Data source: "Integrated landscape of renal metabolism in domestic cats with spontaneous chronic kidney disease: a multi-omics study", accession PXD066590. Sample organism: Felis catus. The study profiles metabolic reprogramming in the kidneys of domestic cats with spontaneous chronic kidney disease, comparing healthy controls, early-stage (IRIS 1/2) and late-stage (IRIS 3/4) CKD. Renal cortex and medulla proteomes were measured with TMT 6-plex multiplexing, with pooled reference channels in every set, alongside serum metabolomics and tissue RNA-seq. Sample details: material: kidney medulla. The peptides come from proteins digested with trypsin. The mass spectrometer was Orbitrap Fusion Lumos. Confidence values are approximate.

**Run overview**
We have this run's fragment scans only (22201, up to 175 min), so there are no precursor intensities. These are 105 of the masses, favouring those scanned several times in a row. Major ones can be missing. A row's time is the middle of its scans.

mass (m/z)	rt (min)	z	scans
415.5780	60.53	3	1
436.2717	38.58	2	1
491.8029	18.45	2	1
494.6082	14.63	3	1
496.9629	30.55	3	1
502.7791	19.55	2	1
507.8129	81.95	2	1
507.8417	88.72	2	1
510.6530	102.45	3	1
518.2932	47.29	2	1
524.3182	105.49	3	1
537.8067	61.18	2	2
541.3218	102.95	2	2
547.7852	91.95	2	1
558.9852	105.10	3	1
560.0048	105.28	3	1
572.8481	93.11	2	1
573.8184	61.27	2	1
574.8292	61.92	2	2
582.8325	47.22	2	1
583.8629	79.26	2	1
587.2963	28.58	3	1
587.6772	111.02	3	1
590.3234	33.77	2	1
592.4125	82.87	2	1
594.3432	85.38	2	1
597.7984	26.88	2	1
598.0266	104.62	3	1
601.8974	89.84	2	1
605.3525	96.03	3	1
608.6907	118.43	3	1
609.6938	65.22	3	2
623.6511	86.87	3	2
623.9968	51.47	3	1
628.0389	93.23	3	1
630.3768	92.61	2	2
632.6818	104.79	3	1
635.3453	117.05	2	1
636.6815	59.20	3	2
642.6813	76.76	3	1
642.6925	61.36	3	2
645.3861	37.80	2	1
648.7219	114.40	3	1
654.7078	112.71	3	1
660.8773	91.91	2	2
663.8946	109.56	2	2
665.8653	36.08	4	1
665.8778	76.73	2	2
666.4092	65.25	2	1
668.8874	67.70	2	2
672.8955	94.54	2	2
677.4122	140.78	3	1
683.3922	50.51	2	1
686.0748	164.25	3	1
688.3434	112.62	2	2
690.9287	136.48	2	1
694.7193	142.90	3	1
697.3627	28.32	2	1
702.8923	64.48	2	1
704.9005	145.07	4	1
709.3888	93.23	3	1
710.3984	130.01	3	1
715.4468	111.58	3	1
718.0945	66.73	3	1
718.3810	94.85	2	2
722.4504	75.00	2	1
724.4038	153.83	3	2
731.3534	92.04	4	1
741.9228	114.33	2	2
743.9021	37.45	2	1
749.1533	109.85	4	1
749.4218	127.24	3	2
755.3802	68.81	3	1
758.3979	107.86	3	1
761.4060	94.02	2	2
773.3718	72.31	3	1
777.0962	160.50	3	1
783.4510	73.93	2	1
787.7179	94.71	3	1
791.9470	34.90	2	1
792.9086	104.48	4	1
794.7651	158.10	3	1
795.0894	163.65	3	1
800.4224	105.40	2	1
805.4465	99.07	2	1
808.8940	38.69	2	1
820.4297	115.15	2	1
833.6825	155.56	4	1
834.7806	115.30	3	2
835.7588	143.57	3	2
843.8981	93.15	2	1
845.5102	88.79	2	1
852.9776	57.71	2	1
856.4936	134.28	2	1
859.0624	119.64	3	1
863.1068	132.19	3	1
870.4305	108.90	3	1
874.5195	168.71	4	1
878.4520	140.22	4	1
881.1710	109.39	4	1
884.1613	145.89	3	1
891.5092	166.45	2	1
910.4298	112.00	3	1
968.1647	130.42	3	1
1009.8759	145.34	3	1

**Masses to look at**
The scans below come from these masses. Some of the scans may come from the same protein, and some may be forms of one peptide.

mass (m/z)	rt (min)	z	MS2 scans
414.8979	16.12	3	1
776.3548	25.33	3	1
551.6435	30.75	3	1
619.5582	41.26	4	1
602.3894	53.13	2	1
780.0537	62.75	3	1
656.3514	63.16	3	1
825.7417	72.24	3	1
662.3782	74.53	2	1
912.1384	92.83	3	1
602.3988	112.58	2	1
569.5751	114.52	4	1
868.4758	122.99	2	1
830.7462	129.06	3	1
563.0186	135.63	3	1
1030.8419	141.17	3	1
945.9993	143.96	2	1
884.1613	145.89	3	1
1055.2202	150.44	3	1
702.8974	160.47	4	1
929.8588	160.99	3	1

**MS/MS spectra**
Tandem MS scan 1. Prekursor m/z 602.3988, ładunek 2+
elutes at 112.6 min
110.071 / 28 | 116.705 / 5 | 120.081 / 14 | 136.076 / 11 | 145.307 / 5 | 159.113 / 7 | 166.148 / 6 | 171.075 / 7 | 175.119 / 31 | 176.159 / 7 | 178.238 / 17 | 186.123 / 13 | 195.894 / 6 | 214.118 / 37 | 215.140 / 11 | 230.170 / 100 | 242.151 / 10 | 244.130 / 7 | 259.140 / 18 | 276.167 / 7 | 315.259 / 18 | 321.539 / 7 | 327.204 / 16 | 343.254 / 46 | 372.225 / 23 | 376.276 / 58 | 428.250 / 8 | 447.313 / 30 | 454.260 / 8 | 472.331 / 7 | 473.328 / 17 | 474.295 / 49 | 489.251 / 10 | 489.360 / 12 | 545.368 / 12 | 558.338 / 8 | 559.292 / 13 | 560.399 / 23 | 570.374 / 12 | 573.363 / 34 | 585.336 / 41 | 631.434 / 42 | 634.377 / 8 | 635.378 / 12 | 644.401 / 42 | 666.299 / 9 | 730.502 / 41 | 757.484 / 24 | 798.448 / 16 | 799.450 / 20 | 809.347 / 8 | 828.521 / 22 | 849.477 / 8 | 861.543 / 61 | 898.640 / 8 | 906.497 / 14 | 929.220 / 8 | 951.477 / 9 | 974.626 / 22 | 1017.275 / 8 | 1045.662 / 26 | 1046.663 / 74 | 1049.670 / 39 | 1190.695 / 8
Peptide matches: {"[+229.1629]-LMVALAK[+229.1629]": 0.99}
Fragment ions: {"tag ion": 230.170, "a1": 315.259, "b1": 343.254, "y1": 376.276, "y2": 447.313, "b2": 474.295, "a3": 545.368, "y3": 560.399, "b3": 573.363, "y4": 631.434, "b4": 644.401, "y5": 730.502, "b5": 757.484, "b6": 828.521, "y6": 861.543}

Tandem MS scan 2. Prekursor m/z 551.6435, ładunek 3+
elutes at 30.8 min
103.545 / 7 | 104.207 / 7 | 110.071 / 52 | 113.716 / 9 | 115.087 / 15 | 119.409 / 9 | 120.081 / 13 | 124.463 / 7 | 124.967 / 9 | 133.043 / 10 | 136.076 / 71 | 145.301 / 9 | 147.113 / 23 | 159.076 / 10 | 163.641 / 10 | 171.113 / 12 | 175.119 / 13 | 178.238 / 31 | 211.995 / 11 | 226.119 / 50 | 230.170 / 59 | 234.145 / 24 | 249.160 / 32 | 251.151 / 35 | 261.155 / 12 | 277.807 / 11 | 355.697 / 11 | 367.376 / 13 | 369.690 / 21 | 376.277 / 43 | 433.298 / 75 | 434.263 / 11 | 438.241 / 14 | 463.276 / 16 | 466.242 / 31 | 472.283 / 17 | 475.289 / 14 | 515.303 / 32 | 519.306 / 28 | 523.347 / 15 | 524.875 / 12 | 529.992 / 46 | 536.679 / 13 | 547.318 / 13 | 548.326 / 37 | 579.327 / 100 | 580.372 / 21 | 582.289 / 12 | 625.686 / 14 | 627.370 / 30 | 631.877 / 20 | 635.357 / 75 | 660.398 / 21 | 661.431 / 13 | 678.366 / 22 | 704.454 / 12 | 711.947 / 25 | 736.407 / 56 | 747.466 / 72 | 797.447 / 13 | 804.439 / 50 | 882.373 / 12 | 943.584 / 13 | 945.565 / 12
Peptide matches: {"IHSQIPQITSDGK[+229.1629]": 0.99}
Fragment ions: {"imm. H": 110.071, "tag ion": 230.170, "b2": 251.151, "y1": 376.277, "y2": 433.298, "b4": 466.242, "y3": 548.326, "b5": 579.327, "y4": 635.357, "y5": 736.407, "b7": 804.439}

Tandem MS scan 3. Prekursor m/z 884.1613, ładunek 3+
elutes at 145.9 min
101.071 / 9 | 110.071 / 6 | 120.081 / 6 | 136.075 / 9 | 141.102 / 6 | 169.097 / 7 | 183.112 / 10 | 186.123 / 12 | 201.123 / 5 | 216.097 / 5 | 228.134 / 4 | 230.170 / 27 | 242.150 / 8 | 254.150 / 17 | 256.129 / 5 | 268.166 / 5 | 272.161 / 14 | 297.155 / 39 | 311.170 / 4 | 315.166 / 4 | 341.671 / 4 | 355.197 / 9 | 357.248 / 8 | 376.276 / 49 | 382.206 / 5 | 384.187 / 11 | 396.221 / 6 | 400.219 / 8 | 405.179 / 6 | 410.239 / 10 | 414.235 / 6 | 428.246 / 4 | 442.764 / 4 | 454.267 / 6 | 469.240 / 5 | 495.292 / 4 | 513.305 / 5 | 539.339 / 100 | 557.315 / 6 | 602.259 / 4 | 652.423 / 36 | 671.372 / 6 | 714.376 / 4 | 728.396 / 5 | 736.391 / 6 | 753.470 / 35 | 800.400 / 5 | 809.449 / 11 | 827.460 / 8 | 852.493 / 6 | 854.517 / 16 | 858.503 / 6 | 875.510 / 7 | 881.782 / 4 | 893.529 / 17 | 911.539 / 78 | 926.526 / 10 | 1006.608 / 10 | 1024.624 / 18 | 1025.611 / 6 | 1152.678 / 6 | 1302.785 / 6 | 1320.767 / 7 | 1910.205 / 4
Peptide matches: {"ISALQSAGVVVSMSPAQLGTTIYK[+229.1629]": 0.98}
Fragment ions: {"imm. Q": 101.071, "imm. Y": 136.075, "internal-PA-CO": 141.102, "internal-PA": 169.097, "b2-H2O": 183.112, "b2": 201.123, "internal-QS": 216.097, "internal-AGV": 228.134, "tag ion": 230.170, "internal-LQ": 242.150, "b3-H2O": 254.150, "internal-SPA": 256.129, "b3": 272.161, "internal-PAQ": 297.155, "internal-SAGV": 315.166, "y1": 376.276, "internal-SPAQ": 384.187, "internal-SALQ": 400.219, "internal-VSMS": 405.179, "internal-PAQL": 410.239, "b5-H2O": 495.292, "b5": 513.305, "y2": 539.339, "y3": 652.423, "b7": 671.372, "b8": 728.396, "y4": 753.470, "b9-H2O": 809.449, "b9": 827.460, "y5": 854.517, "y6-H2O": 893.529, "y6": 911.539, "b10": 926.526, "y7-H2O": 1006.608, "y7": 1024.624, "y8": 1152.678, "y10": 1320.767}

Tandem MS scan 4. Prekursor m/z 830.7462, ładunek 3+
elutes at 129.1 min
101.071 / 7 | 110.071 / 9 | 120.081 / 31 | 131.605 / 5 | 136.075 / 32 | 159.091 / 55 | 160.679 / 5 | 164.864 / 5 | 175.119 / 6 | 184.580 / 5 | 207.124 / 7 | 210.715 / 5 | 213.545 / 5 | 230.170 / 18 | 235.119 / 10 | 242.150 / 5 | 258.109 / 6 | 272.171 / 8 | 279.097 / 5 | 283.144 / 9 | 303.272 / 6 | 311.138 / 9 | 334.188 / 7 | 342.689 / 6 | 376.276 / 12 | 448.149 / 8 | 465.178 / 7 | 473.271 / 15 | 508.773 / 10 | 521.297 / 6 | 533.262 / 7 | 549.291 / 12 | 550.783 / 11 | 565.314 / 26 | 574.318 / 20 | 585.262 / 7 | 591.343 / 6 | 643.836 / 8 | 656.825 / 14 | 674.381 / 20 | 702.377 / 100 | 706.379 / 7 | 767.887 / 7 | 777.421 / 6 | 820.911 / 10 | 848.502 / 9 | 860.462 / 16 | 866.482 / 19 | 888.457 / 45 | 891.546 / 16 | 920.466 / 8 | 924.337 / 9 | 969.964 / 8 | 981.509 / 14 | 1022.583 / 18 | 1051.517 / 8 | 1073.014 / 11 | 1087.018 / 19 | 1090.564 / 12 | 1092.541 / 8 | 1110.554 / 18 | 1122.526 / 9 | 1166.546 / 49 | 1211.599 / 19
Peptide matches: {"[+229.1629]-GWTQWYDLTEDGTRPHVVT": 0.99}
Fragment ions: {"imm. Q": 101.071, "imm. H": 110.071, "imm. Y": 136.075, "imm. W": 159.091, "internal-PH-CO": 207.124, "tag ion": 230.170, "internal-PH": 235.119, "internal-YD": 279.097, "internal-PHV": 334.188, "internal-WYD": 465.178, "b2": 473.271, "b3": 574.318, "a4": 674.381, "b4": 702.377, "a5": 860.462, "y8": 866.482, "b5": 888.457, "b14²⁺": 969.964, "y9": 981.509, "b6": 1051.517, "b16²⁺": 1087.018, "y10-H2O": 1092.541, "y10": 1110.554, "b7": 1166.546, "y11": 1211.599}

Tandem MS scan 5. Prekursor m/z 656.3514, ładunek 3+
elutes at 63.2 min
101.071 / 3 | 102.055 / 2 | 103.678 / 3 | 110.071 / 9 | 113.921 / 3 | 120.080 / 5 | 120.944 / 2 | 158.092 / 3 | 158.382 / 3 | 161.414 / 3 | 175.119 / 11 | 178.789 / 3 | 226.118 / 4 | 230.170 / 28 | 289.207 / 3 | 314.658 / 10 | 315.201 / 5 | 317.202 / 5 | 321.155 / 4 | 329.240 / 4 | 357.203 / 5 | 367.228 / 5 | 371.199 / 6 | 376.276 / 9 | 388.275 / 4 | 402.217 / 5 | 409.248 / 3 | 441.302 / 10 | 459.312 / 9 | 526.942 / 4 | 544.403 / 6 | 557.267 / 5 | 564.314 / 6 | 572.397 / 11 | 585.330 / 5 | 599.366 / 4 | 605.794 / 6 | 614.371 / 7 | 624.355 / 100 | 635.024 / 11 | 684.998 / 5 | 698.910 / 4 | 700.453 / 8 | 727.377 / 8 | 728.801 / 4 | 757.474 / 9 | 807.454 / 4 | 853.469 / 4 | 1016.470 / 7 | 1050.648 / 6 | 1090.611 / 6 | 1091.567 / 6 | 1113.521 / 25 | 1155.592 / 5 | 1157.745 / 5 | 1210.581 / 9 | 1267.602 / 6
Peptide matches: {"K[+229.1629]TIQGPPSSDYIFER": 0.85, "[+229.1629]-KTIQGPPSSDYIFER": 0.10}
Fragment ions for the first candidate: {"imm. Q": 101.071, "imm. E": 102.055, "imm. F": 120.080, "y1-NH3": 158.092, "y1": 175.119, "y3²⁺": 226.118, "tag ion": 230.170, "b2-H2O": 441.302, "b2": 459.312, "a3": 544.403, "y9²⁺": 557.267, "y4": 564.314, "b3": 572.397, "y10²⁺": 605.794, "b4": 700.453, "y5": 727.377, "b5": 757.474, "y8": 1016.470, "y9": 1113.521, "y10": 1210.581, "y11": 1267.602}

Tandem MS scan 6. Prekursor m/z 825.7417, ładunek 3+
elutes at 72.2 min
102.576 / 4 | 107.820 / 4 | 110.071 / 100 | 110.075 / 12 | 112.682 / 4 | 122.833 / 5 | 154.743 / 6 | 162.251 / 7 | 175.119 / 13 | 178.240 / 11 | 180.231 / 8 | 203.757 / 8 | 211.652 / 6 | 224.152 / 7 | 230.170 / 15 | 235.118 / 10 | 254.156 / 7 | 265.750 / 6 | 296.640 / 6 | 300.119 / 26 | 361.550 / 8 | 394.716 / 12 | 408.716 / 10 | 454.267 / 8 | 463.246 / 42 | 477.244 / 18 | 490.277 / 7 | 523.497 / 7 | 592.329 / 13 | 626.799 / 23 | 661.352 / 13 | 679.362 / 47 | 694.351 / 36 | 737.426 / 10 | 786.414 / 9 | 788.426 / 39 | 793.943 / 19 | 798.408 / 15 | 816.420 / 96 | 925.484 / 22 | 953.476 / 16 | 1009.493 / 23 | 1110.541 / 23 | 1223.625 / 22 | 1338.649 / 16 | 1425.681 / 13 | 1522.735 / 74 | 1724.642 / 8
Peptide matches: {"[+229.1629]-FQSSHHPSDITSLDQYVER": 0.99}
Fragment ions: {"imm. H": 110.071, "y1": 175.119, "tag ion": 230.170, "internal-HP": 235.118, "internal-PSD": 300.119, "b5²⁺": 408.716, "b6²⁺": 477.244, "b3": 592.329, "b9²⁺": 626.799, "b4-H2O": 661.352, "b4": 679.362, "y5": 694.351, "a5": 788.426, "b5-H2O": 798.408, "b5": 816.420, "a6": 925.484, "b6": 953.476, "y8": 1009.493, "y9": 1110.541, "y10": 1223.625, "y11": 1338.649, "y12": 1425.681, "y13": 1522.735}

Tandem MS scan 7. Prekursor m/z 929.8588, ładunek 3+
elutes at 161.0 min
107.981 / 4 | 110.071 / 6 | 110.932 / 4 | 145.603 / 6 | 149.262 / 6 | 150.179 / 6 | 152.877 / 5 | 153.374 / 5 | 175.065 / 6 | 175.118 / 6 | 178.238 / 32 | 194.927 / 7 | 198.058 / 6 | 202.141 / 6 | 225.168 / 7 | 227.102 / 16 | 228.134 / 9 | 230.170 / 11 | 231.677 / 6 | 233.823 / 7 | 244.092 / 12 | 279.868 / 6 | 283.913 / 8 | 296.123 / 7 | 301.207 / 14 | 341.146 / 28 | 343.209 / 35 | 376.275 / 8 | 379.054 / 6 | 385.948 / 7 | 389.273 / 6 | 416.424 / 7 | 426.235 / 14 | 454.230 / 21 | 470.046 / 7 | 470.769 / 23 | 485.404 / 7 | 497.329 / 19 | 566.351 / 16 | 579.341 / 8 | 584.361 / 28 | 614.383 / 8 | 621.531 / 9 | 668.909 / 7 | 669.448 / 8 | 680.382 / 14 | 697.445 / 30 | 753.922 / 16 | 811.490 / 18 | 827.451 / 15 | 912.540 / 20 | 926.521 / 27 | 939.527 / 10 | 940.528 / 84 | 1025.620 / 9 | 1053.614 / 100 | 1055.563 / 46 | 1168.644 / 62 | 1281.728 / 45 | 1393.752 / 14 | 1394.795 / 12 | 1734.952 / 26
Peptide matches: {"[+229.1629]-APVSINELPENILLEVFTHVPAR": 0.99}
Fragment ions: {"imm. H": 110.071, "y1": 175.118, "internal-PE": 227.102, "internal-IN": 228.134, "tag ion": 230.170, "internal-NE": 244.092, "b1": 301.207, "internal-PEN": 341.146, "y3": 343.209, "internal-NELP": 454.230, "b3": 497.329, "b4-H2O": 566.351, "y5": 579.341, "b4": 584.361, "a5": 669.448, "y6": 680.382, "b5": 697.445, "b6": 811.490, "y7": 827.451, "a7": 912.540, "y8": 926.521, "b7": 940.528, "a8": 1025.620, "b8": 1053.614, "y9": 1055.563, "y10": 1168.644, "y11": 1281.728, "b11": 1393.752, "y15": 1734.952}

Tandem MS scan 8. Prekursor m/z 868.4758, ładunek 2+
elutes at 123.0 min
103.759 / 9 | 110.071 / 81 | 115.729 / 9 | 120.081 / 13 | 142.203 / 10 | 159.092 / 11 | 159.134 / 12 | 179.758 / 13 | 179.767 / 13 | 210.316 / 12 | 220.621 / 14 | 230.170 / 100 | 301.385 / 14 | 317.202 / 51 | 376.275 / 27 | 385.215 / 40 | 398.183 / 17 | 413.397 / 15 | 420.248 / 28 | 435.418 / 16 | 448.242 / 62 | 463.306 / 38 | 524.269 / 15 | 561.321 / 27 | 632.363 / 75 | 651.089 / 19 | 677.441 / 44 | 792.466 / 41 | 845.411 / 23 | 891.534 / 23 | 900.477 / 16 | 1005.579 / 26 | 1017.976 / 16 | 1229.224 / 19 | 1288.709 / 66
Peptide matches: {"[+229.1629]-SMPWNVDTLSK[+229.1629]": 0.99}
Fragment ions: {"imm. W": 159.092, "tag ion": 230.170, "b1": 317.202, "y1": 376.275, "internal-PWN": 398.183, "a2": 420.248, "b2": 448.242, "y2": 463.306, "y4": 677.441, "y5": 792.466, "b5": 845.411, "y6": 891.534, "y7": 1005.579, "y9": 1288.709}

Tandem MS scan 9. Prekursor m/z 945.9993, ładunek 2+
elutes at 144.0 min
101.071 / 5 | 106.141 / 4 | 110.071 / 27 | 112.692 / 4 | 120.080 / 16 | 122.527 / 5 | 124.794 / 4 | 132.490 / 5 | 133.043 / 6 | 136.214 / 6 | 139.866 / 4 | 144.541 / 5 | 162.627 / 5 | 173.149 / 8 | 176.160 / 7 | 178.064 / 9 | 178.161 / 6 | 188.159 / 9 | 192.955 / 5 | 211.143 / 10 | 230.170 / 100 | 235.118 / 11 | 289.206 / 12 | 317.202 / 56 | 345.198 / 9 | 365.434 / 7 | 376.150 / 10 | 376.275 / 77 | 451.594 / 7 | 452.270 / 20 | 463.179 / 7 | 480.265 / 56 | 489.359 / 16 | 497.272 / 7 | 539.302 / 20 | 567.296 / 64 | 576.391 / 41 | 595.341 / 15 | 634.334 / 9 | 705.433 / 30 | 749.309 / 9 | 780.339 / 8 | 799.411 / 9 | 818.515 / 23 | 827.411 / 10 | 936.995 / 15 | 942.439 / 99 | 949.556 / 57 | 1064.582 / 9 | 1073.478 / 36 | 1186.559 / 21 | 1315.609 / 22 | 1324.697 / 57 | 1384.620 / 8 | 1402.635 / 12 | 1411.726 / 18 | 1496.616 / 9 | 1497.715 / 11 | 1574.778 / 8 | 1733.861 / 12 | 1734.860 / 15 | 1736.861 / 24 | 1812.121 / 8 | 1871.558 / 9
Peptide matches: {"[+229.1629]-SYSPYDMLESIK[+229.1629]": 0.99}
Fragment ions: {"tag ion": 230.170, "a1": 289.206, "b1": 317.202, "internal-PYD": 376.150, "y1": 376.275, "a2": 452.270, "internal-SPYD": 463.179, "b2": 480.265, "y2": 489.359, "a3": 539.302, "b3": 567.296, "y3": 576.391, "y4": 705.433, "a5": 799.411, "y5": 818.515, "b5": 827.411, "parent-H2O²⁺": 936.995, "b6": 942.439, "y6": 949.556, "y7": 1064.582, "b7": 1073.478, "b8": 1186.559, "b9": 1315.609, "y9": 1324.697, "b10-H2O": 1384.620, "b10": 1402.635, "y10": 1411.726, "b11-H2O": 1497.715, "y11": 1574.778}

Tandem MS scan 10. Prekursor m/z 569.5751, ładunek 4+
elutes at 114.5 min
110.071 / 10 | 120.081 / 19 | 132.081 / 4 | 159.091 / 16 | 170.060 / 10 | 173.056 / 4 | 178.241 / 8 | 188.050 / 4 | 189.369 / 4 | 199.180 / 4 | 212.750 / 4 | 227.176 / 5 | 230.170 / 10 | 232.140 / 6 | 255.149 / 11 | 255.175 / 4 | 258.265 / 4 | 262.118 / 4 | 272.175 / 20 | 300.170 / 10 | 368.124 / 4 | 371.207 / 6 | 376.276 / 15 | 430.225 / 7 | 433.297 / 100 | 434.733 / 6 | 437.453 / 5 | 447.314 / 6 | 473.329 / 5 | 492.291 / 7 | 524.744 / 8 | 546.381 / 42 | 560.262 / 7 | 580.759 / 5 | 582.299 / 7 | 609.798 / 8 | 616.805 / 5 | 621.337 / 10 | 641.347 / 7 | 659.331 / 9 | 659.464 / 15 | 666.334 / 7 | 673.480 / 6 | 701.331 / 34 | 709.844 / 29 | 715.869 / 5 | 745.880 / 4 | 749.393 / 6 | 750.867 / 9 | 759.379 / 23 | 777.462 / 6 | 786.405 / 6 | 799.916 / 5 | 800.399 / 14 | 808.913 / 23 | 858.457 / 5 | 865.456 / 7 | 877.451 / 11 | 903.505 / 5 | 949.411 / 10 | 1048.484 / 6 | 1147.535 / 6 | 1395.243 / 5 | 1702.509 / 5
Peptide matches: {"WLAVDHDNVRPDVVLLGK[+229.1629]": 0.99}
Fragment ions: {"imm. H": 110.071, "imm. W": 159.091, "internal-LL-CO": 199.180, "internal-LL": 227.176, "tag ion": 230.170, "a2": 272.175, "b2": 300.170, "b3": 371.207, "y1": 376.276, "y2": 433.297, "y3": 546.381, "y4": 659.464, "b12-NH3²⁺": 701.331, "b12²⁺": 709.844, "b13-NH3²⁺": 750.867, "b13²⁺": 759.379, "y12²⁺": 777.462, "b14-NH3²⁺": 800.399, "b14²⁺": 808.913, "b15²⁺": 865.456, "y14²⁺": 903.505}

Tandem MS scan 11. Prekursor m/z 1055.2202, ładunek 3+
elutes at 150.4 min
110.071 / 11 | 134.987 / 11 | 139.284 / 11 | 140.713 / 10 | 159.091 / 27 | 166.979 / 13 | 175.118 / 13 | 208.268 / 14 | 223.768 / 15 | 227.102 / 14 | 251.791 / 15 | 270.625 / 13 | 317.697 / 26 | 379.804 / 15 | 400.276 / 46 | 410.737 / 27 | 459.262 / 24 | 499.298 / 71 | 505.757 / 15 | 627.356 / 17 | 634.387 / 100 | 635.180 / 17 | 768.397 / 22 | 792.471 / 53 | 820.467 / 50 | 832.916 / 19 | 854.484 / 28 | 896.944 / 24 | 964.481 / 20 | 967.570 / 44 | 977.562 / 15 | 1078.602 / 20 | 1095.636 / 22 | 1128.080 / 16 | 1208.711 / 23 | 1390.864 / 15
Peptide matches: {"[+229.1629]-GLPHWPVFDQEEQYLQLNLQPAVGR": 0.99}
Fragment ions: {"imm. H": 110.071, "imm. W": 159.091, "y1": 175.118, "b4²⁺": 317.697, "b2": 400.276, "b5²⁺": 410.737, "b6²⁺": 459.262, "y5": 499.298, "y6": 627.356, "b4": 634.387, "b11²⁺": 768.397, "a5": 792.471, "b5": 820.467, "b12²⁺": 832.916, "y8": 854.484, "b13²⁺": 896.944, "y9": 967.570, "y10-NH3": 1078.602, "y10": 1095.636, "y11": 1208.711}

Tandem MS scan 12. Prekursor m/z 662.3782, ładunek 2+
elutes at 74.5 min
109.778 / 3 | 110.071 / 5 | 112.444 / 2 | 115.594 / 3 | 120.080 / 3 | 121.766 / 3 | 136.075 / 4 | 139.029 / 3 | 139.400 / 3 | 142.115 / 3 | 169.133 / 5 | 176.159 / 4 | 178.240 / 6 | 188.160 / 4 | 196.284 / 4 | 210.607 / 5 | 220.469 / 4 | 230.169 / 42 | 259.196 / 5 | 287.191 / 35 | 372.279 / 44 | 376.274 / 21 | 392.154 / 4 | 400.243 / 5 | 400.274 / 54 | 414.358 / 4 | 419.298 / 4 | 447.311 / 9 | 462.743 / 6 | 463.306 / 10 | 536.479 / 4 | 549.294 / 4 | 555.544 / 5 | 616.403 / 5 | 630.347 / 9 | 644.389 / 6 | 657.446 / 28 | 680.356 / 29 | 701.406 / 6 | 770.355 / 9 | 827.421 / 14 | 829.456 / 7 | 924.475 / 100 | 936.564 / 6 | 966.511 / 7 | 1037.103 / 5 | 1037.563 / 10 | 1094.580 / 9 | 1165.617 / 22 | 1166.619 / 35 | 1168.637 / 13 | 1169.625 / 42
Peptide matches: {"[+229.1629]-GLPFGC[+57.0215]SK[+229.1629]": 0.99}
Fragment ions: {"imm. F": 120.080, "tag ion": 230.169, "a1": 259.196, "b1": 287.191, "a2": 372.279, "y1": 376.274, "b2": 400.274, "y6²⁺": 462.743, "y2": 463.306, "a4": 616.403, "b4": 644.389, "y4": 680.356, "y5": 827.421, "y6": 924.475, "y7": 1037.563}

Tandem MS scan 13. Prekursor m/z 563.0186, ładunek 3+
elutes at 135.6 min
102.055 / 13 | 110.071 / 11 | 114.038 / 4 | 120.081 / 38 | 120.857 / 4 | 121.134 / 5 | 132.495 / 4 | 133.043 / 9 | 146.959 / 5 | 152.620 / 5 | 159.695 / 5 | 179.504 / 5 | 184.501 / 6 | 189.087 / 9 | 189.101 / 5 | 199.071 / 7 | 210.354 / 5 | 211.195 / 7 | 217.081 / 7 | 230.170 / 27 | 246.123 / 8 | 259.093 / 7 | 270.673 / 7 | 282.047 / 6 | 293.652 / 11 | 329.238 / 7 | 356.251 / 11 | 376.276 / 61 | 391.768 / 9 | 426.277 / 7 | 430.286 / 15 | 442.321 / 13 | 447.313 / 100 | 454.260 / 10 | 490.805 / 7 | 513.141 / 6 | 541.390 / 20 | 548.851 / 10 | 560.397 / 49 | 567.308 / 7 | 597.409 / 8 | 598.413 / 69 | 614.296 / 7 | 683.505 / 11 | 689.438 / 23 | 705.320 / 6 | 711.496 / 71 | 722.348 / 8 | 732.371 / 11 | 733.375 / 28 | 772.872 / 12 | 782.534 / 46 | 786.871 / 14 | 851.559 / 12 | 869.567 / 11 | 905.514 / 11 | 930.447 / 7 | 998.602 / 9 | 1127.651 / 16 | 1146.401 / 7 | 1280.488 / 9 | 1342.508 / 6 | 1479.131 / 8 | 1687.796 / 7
Peptide matches: {"[+229.1629]-VLVGLASEELAK[+229.1629]": 0.99}
Fragment ions: {"imm. E": 102.055, "internal-SE-CO": 189.087, "internal-SE-H2O": 199.071, "internal-SE": 217.081, "tag ion": 230.170, "internal-EE": 259.093, "b1": 329.238, "y1": 376.276, "y2-NH3": 430.286, "b2": 442.321, "y2": 447.313, "b3": 541.390, "y3": 560.397, "b4": 598.413, "a5": 683.505, "y4": 689.438, "b5": 711.496, "b6": 782.534, "b7-H2O": 851.559, "b7": 869.567, "y6": 905.514, "b8": 998.602, "b9": 1127.651}

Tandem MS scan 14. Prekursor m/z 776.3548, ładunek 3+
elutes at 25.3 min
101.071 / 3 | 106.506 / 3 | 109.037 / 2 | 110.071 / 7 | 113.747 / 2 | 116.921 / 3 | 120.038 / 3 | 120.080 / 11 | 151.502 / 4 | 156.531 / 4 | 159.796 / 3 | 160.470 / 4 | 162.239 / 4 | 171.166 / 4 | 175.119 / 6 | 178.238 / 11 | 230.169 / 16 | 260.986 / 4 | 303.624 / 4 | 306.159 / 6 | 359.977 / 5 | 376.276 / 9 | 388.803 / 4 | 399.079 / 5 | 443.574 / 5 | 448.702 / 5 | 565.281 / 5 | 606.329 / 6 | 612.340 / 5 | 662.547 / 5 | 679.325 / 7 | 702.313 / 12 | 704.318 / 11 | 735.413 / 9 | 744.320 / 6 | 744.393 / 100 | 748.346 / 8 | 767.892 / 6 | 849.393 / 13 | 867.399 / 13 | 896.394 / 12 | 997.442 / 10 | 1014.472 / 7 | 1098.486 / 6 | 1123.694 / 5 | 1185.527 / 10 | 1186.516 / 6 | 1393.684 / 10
Peptide matches: {"[+229.1629]-YGDGGSTFQSTTGHC[+57.0215]VHMR": 0.99}
Fragment ions: {"imm. Q": 101.071, "imm. H": 110.071, "imm. F": 120.080, "y1": 175.119, "tag ion": 230.169, "y2": 306.159, "y7²⁺": 448.702, "b3": 565.281, "b5": 679.325, "y5": 702.313, "b6-H2O": 748.346, "b7-H2O": 849.393, "b7": 867.399, "y7": 896.394, "y8": 997.442, "b8": 1014.472, "y9": 1098.486, "y10": 1185.527}

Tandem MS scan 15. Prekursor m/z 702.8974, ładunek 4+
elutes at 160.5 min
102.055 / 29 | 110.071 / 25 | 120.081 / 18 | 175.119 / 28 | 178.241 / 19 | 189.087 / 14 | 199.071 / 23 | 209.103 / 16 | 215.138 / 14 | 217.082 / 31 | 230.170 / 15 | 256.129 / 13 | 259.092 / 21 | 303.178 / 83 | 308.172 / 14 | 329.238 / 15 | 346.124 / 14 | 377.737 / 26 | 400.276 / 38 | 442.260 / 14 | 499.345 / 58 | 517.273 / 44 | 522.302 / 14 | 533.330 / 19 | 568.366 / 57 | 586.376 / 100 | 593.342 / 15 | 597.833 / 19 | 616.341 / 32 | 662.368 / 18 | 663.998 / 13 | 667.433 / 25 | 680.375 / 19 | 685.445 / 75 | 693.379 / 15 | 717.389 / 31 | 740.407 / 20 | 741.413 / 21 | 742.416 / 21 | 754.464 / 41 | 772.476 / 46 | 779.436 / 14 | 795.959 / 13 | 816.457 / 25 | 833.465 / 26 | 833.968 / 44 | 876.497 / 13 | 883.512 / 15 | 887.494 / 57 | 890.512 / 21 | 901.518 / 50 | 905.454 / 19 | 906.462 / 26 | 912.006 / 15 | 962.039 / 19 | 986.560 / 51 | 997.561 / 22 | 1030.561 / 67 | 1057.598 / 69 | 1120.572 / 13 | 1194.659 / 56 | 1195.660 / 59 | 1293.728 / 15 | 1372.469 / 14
Peptide matches: {"[+229.1629]-VAVSVSEELGTTLVHAVAVTVVDGAR": 0.99}
Fragment ions: {"imm. E": 102.055, "imm. H": 110.071, "y1": 175.119, "internal-SE-CO": 189.087, "internal-SE-H2O": 199.071, "internal-HA": 209.103, "internal-TL": 215.138, "internal-SE": 217.082, "tag ion": 230.170, "internal-EE": 259.092, "y3": 303.178, "internal-VHA": 308.172, "b1": 329.238, "internal-SEE": 346.124, "b2": 400.276, "b3": 499.345, "y5": 517.273, "b4-H2O": 568.366, "b4": 586.376, "y12²⁺": 597.833, "y6": 616.341, "b5-H2O": 667.433, "b5": 685.445, "y7": 717.389, "b6-H2O": 754.464, "b6": 772.476, "y16-H2O²⁺": 795.959, "y8": 816.457, "y17²⁺": 833.465, "y17²⁺ 13C": 833.968, "b15²⁺": 876.497, "b7-H2O": 883.512, "y9": 887.494, "b7": 901.518, "b16²⁺": 912.006, "y10": 986.560, "b8": 1030.561, "y11": 1057.598, "y12": 1194.659, "y12 13C": 1195.660, "y13": 1293.728}

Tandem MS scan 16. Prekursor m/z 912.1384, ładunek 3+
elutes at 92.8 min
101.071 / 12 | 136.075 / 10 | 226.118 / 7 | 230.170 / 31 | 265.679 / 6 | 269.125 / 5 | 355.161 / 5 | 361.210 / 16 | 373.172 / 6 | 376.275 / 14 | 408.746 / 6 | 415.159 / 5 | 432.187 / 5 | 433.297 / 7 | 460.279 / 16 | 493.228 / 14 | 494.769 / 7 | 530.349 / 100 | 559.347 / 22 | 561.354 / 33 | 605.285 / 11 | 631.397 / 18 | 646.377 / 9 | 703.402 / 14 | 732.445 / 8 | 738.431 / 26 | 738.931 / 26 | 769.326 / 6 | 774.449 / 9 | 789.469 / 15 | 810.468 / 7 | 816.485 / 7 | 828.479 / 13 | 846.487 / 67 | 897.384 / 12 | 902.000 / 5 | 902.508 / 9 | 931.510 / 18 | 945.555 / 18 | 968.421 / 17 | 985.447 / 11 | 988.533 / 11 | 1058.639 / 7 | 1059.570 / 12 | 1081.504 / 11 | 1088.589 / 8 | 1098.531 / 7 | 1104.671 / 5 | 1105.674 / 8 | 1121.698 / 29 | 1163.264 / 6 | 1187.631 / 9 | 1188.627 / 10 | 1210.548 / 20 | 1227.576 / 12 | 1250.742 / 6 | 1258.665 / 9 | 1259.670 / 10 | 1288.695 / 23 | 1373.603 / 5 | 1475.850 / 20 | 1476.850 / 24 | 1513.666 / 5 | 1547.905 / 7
Peptide matches: {"QGTFHSQQALEYGTQLVGGTTPGK[+229.1629]": 0.99}
Fragment ions: {"a1": 101.071, "imm. Y": 136.075, "tag ion": 230.170, "y3²⁺": 265.679, "b3-H2O": 269.125, "y1": 376.275, "y2": 433.297, "b9²⁺": 493.228, "y3": 530.349, "b11-H2O²⁺": 605.285, "y4": 631.397, "y5": 732.445, "b7-NH3": 769.326, "y6": 789.469, "y7-H2O": 828.479, "y7": 846.487, "b8-NH3": 897.384, "y16-H2O²⁺": 902.000, "y16-H2O²⁺ 13C": 902.508, "y8": 945.555, "b9-NH3": 968.421, "b9": 985.447, "y9": 1058.639, "b10-NH3": 1081.504, "b10": 1098.531, "b11-NH3": 1210.548, "b11": 1227.576, "b12-NH3": 1373.603}

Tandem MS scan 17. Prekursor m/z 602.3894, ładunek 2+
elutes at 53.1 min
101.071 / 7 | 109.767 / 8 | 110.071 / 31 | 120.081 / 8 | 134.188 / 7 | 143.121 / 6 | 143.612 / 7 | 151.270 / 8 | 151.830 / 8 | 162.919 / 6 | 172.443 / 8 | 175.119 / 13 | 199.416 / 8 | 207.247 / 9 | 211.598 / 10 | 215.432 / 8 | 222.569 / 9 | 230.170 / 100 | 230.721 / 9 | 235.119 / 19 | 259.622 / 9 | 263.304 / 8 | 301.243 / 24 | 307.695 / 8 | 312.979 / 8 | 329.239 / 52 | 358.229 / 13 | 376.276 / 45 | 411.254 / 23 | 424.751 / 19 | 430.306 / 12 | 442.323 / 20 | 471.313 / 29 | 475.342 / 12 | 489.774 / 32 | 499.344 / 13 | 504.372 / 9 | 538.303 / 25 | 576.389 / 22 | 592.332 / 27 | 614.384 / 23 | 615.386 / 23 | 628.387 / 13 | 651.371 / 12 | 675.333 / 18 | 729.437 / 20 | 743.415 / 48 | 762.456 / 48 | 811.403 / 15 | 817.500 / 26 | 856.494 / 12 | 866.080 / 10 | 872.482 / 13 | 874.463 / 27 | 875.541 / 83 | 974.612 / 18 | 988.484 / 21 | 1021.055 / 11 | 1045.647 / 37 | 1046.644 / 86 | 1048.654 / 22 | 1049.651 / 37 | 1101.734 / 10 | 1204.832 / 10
Peptide matches: {"[+229.1629]-VLGETVK[+229.1629]": 0.99}
Fragment ions: {"tag ion": 230.170, "a1": 301.243, "b1": 329.239, "y1": 376.276, "b2": 442.323, "y2": 475.342, "b3": 499.344, "y3": 576.389, "b4": 628.387, "b5": 729.437, "y5": 762.456, "y6": 875.541}

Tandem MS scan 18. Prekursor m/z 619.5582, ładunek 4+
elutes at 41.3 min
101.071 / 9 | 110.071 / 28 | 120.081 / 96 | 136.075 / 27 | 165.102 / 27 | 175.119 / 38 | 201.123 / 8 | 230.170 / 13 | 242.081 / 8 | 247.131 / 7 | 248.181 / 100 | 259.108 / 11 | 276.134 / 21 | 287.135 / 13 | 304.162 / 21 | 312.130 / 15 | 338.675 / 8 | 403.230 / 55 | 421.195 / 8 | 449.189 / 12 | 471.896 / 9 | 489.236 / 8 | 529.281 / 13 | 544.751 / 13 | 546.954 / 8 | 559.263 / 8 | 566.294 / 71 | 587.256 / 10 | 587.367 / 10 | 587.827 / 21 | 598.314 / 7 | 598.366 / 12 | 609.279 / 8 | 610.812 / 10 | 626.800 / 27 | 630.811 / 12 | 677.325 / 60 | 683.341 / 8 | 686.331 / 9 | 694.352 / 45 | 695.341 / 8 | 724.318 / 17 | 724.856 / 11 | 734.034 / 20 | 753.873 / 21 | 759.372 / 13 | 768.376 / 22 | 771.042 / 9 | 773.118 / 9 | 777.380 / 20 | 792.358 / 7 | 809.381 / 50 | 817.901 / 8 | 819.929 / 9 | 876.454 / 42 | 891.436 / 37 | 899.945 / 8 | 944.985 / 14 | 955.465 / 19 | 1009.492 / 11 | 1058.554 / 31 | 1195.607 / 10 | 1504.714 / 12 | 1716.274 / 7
Same neutral mass as scan 6, at another charge, but 31 min earlier. Shared peaks include that scan's b9²⁺, y1, y5 and y8.
Peptide matches: {"[+229.1629]-FQSSHHPSDITSLDQYVER": 0.99}
Fragment ions: {"imm. Q": 101.071, "imm. H": 110.071, "imm. F": 120.081, "imm. Y": 136.075, "y1": 175.119, "internal-SL": 201.123, "tag ion": 230.170, "y2-NH3": 287.135, "y2": 304.162, "internal-SSH": 312.130, "y5-H2O²⁺": 338.675, "y3": 403.230, "internal-SSHH": 449.189, "y4": 566.294, "b9²⁺": 626.800, "y5-NH3": 677.325, "b10²⁺": 683.341, "y5": 694.352, "b11-H2O²⁺": 724.856, "b12-H2O²⁺": 768.376, "b12²⁺": 777.380, "y6-NH3": 792.358, "y6": 809.381, "b14²⁺": 891.436, "b15²⁺": 955.465, "y8": 1009.492}

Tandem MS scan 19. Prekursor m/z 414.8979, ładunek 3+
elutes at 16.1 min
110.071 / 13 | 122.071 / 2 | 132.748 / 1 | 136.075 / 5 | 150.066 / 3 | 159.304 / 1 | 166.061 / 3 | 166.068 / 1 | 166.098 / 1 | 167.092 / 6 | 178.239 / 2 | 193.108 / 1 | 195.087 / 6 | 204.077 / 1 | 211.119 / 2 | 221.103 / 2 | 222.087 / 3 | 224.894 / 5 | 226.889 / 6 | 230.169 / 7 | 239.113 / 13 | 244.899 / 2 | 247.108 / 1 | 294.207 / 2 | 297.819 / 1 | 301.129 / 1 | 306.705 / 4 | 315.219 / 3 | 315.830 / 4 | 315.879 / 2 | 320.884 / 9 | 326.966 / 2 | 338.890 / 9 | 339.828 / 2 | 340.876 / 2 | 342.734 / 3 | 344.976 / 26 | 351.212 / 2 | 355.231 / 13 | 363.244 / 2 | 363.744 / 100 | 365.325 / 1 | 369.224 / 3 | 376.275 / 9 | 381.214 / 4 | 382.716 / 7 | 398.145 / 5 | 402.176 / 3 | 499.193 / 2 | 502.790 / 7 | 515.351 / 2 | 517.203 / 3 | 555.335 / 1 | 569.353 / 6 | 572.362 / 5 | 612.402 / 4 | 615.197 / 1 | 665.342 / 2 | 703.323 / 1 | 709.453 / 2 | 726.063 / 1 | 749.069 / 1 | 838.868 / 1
Peptide matches: {"THYDPPRK[+229.1629]": 0.98}
Fragment ions: {"imm. H": 110.071, "imm. Y": 136.075, "a2": 211.119, "b2-H2O": 221.103, "tag ion": 230.169, "b2": 239.113, "internal-HY": 301.129, "y3-NH3²⁺": 306.705, "y3²⁺": 315.219, "internal-PPR": 351.212, "y4-NH3²⁺": 355.231, "y4²⁺": 363.744, "y1": 376.275, "y7³⁺": 381.214, "b3": 402.176, "b4-H2O": 499.193, "y6²⁺": 502.790, "y2-NH3": 515.351, "b4": 517.203, "y3-NH3": 612.402, "y4-NH3": 709.453}

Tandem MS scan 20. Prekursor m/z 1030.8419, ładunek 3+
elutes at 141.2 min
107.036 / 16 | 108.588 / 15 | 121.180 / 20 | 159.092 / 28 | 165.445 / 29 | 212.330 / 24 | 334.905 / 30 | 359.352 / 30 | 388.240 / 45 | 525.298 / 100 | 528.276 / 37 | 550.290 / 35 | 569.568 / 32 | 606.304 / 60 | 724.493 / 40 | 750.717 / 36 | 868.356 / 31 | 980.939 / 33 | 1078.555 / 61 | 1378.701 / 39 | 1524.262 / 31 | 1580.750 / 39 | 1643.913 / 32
Peptide matches: {"[+229.1629]-SAHPGSPGYQWLSDGSGVFEIAEASGVR": 0.60, "something unlisted": 0.40}
Fragment ions: {"imm. W": 159.092, "b2": 388.240, "b3": 525.298, "b10²⁺": 606.304, "y10": 1078.555, "y14": 1378.701, "y16": 1580.750}

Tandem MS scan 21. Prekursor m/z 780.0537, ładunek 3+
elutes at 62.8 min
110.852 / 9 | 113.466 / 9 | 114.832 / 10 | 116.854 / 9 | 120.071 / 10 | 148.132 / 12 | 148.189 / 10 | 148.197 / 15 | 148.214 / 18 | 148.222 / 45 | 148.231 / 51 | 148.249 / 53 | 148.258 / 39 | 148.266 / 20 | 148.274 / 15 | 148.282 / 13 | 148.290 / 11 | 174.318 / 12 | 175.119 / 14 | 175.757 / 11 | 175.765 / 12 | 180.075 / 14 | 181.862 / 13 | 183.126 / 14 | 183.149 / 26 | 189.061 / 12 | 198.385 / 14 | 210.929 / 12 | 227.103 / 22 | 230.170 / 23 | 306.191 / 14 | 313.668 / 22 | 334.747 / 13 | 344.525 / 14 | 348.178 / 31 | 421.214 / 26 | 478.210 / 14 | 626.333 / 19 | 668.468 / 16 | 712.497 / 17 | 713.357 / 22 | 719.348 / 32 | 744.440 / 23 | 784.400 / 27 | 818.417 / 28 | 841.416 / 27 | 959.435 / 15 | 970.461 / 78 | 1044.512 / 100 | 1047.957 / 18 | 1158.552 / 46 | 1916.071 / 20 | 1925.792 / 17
Peptide matches: {"[+229.1629]-HC[+57.0215]VSAGEPINPEVTEQWR": 0.99}
Fragment ions: {"y1": 175.119, "tag ion": 230.170, "b3²⁺": 313.668, "b4-H2O²⁺": 348.178, "b6²⁺": 421.214, "b3": 626.333, "b4": 713.357, "y5": 719.348, "b5": 784.400, "y6": 818.417, "b6": 841.416, "b7": 970.461, "y8": 1044.512, "y9": 1158.552}

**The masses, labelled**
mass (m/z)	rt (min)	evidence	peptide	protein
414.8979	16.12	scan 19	THYDPPRK[+229.1629]	HNRNPH1
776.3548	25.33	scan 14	[+229.1629]-YGDGGSTFQSTTGHC[+57.0215]VHMR	HNRNPH1
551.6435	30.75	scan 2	IHSQIPQITSDGK[+229.1629]	DDX1
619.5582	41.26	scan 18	[+229.1629]-FQSSHHPSDITSLDQYVER	HSP90B1
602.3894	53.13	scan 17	[+229.1629]-VLGETVK[+229.1629]	AKAP12
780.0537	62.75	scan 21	[+229.1629]-HC[+57.0215]VSAGEPINPEVTEQWR	ACSM3
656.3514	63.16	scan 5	K[+229.1629]TIQGPPSSDYIFER (site uncertain)	OAT
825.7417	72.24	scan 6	[+229.1629]-FQSSHHPSDITSLDQYVER	HSP90B1
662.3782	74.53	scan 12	[+229.1629]-GLPFGC[+57.0215]SK[+229.1629]	HNRNPH1
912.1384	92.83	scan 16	QGTFHSQQALEYGTQLVGGTTPGK[+229.1629]	SUCLG1
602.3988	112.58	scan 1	[+229.1629]-LMVALAK[+229.1629]	ANXA2
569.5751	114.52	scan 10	WLAVDHDNVRPDVVLLGK[+229.1629]	OAT
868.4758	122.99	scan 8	[+229.1629]-SMPWNVDTLSK[+229.1629]	CDC37
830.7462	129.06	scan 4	[+229.1629]-GWTQWYDLTEDGTRPHVVT	ESYT2
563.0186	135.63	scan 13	[+229.1629]-VLVGLASEELAK[+229.1629]	ESYT2
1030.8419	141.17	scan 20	[+229.1629]-SAHPGSPGYQWLSDGSGVFEIAEASGVR (uncertain)	TRAP1, if the peptide is right
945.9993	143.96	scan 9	[+229.1629]-SYSPYDMLESIK[+229.1629]	ANXA2
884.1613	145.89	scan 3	ISALQSAGVVVSMSPAQLGTTIYK[+229.1629]	SUCLG1
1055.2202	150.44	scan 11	[+229.1629]-GLPHWPVFDQEEQYLQLNLQPAVGR	CES2
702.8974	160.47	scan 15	[+229.1629]-VAVSVSEELGTTLVHAVAVTVVDGAR	AKAP12
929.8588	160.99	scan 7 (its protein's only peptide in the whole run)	[+229.1629]-APVSINELPENILLEVFTHVPAR	a variant or close relative of FBXO44 (rests on one peptide)

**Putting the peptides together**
- Scans 1 and 9: 2 peptides of Annexin (ANXA2, A0ABI8A2K9). These scans cover residues 178-184 and 242-253 of its 347 residues.
- Scans 3 and 16: 2 peptides of Succinate--CoA ligase [ADP/GDP-forming] subunit alpha, mitochondrial (SUCLG1, A0ABI7VZX1). These scans cover residues 67-90 and 315-338 of its 371 residues.
- Scans 4 and 13: 2 peptides of Extended synaptotagmin 2 (ESYT2, A0ABI7VRF6). These scans cover residues 868-898 of its 898 residues.
- Scans 5 and 10: 2 peptides of Ornithine aminotransferase (OAT, A0ABI7WPF8). These scans cover residues 32-46 and 275-292 of its 439 residues.
- Scans 12, 14 and 19: 3 peptides of RRM domain-containing protein (HNRNPH1, A0ABI7ZRR1). These scans cover residues 117-124, 193-200 and 276-294 of its 507 residues.
- Scans 15 and 17: 2 peptides of A kinase-anchoring proteins AKAP-5 and AKAP-12 calmodulin (CaM)-binding domain-containing protein (AKAP12, A0ABI7Y1Y1). These scans cover residues 770-795 and 1327-1333 of its 1675 residues.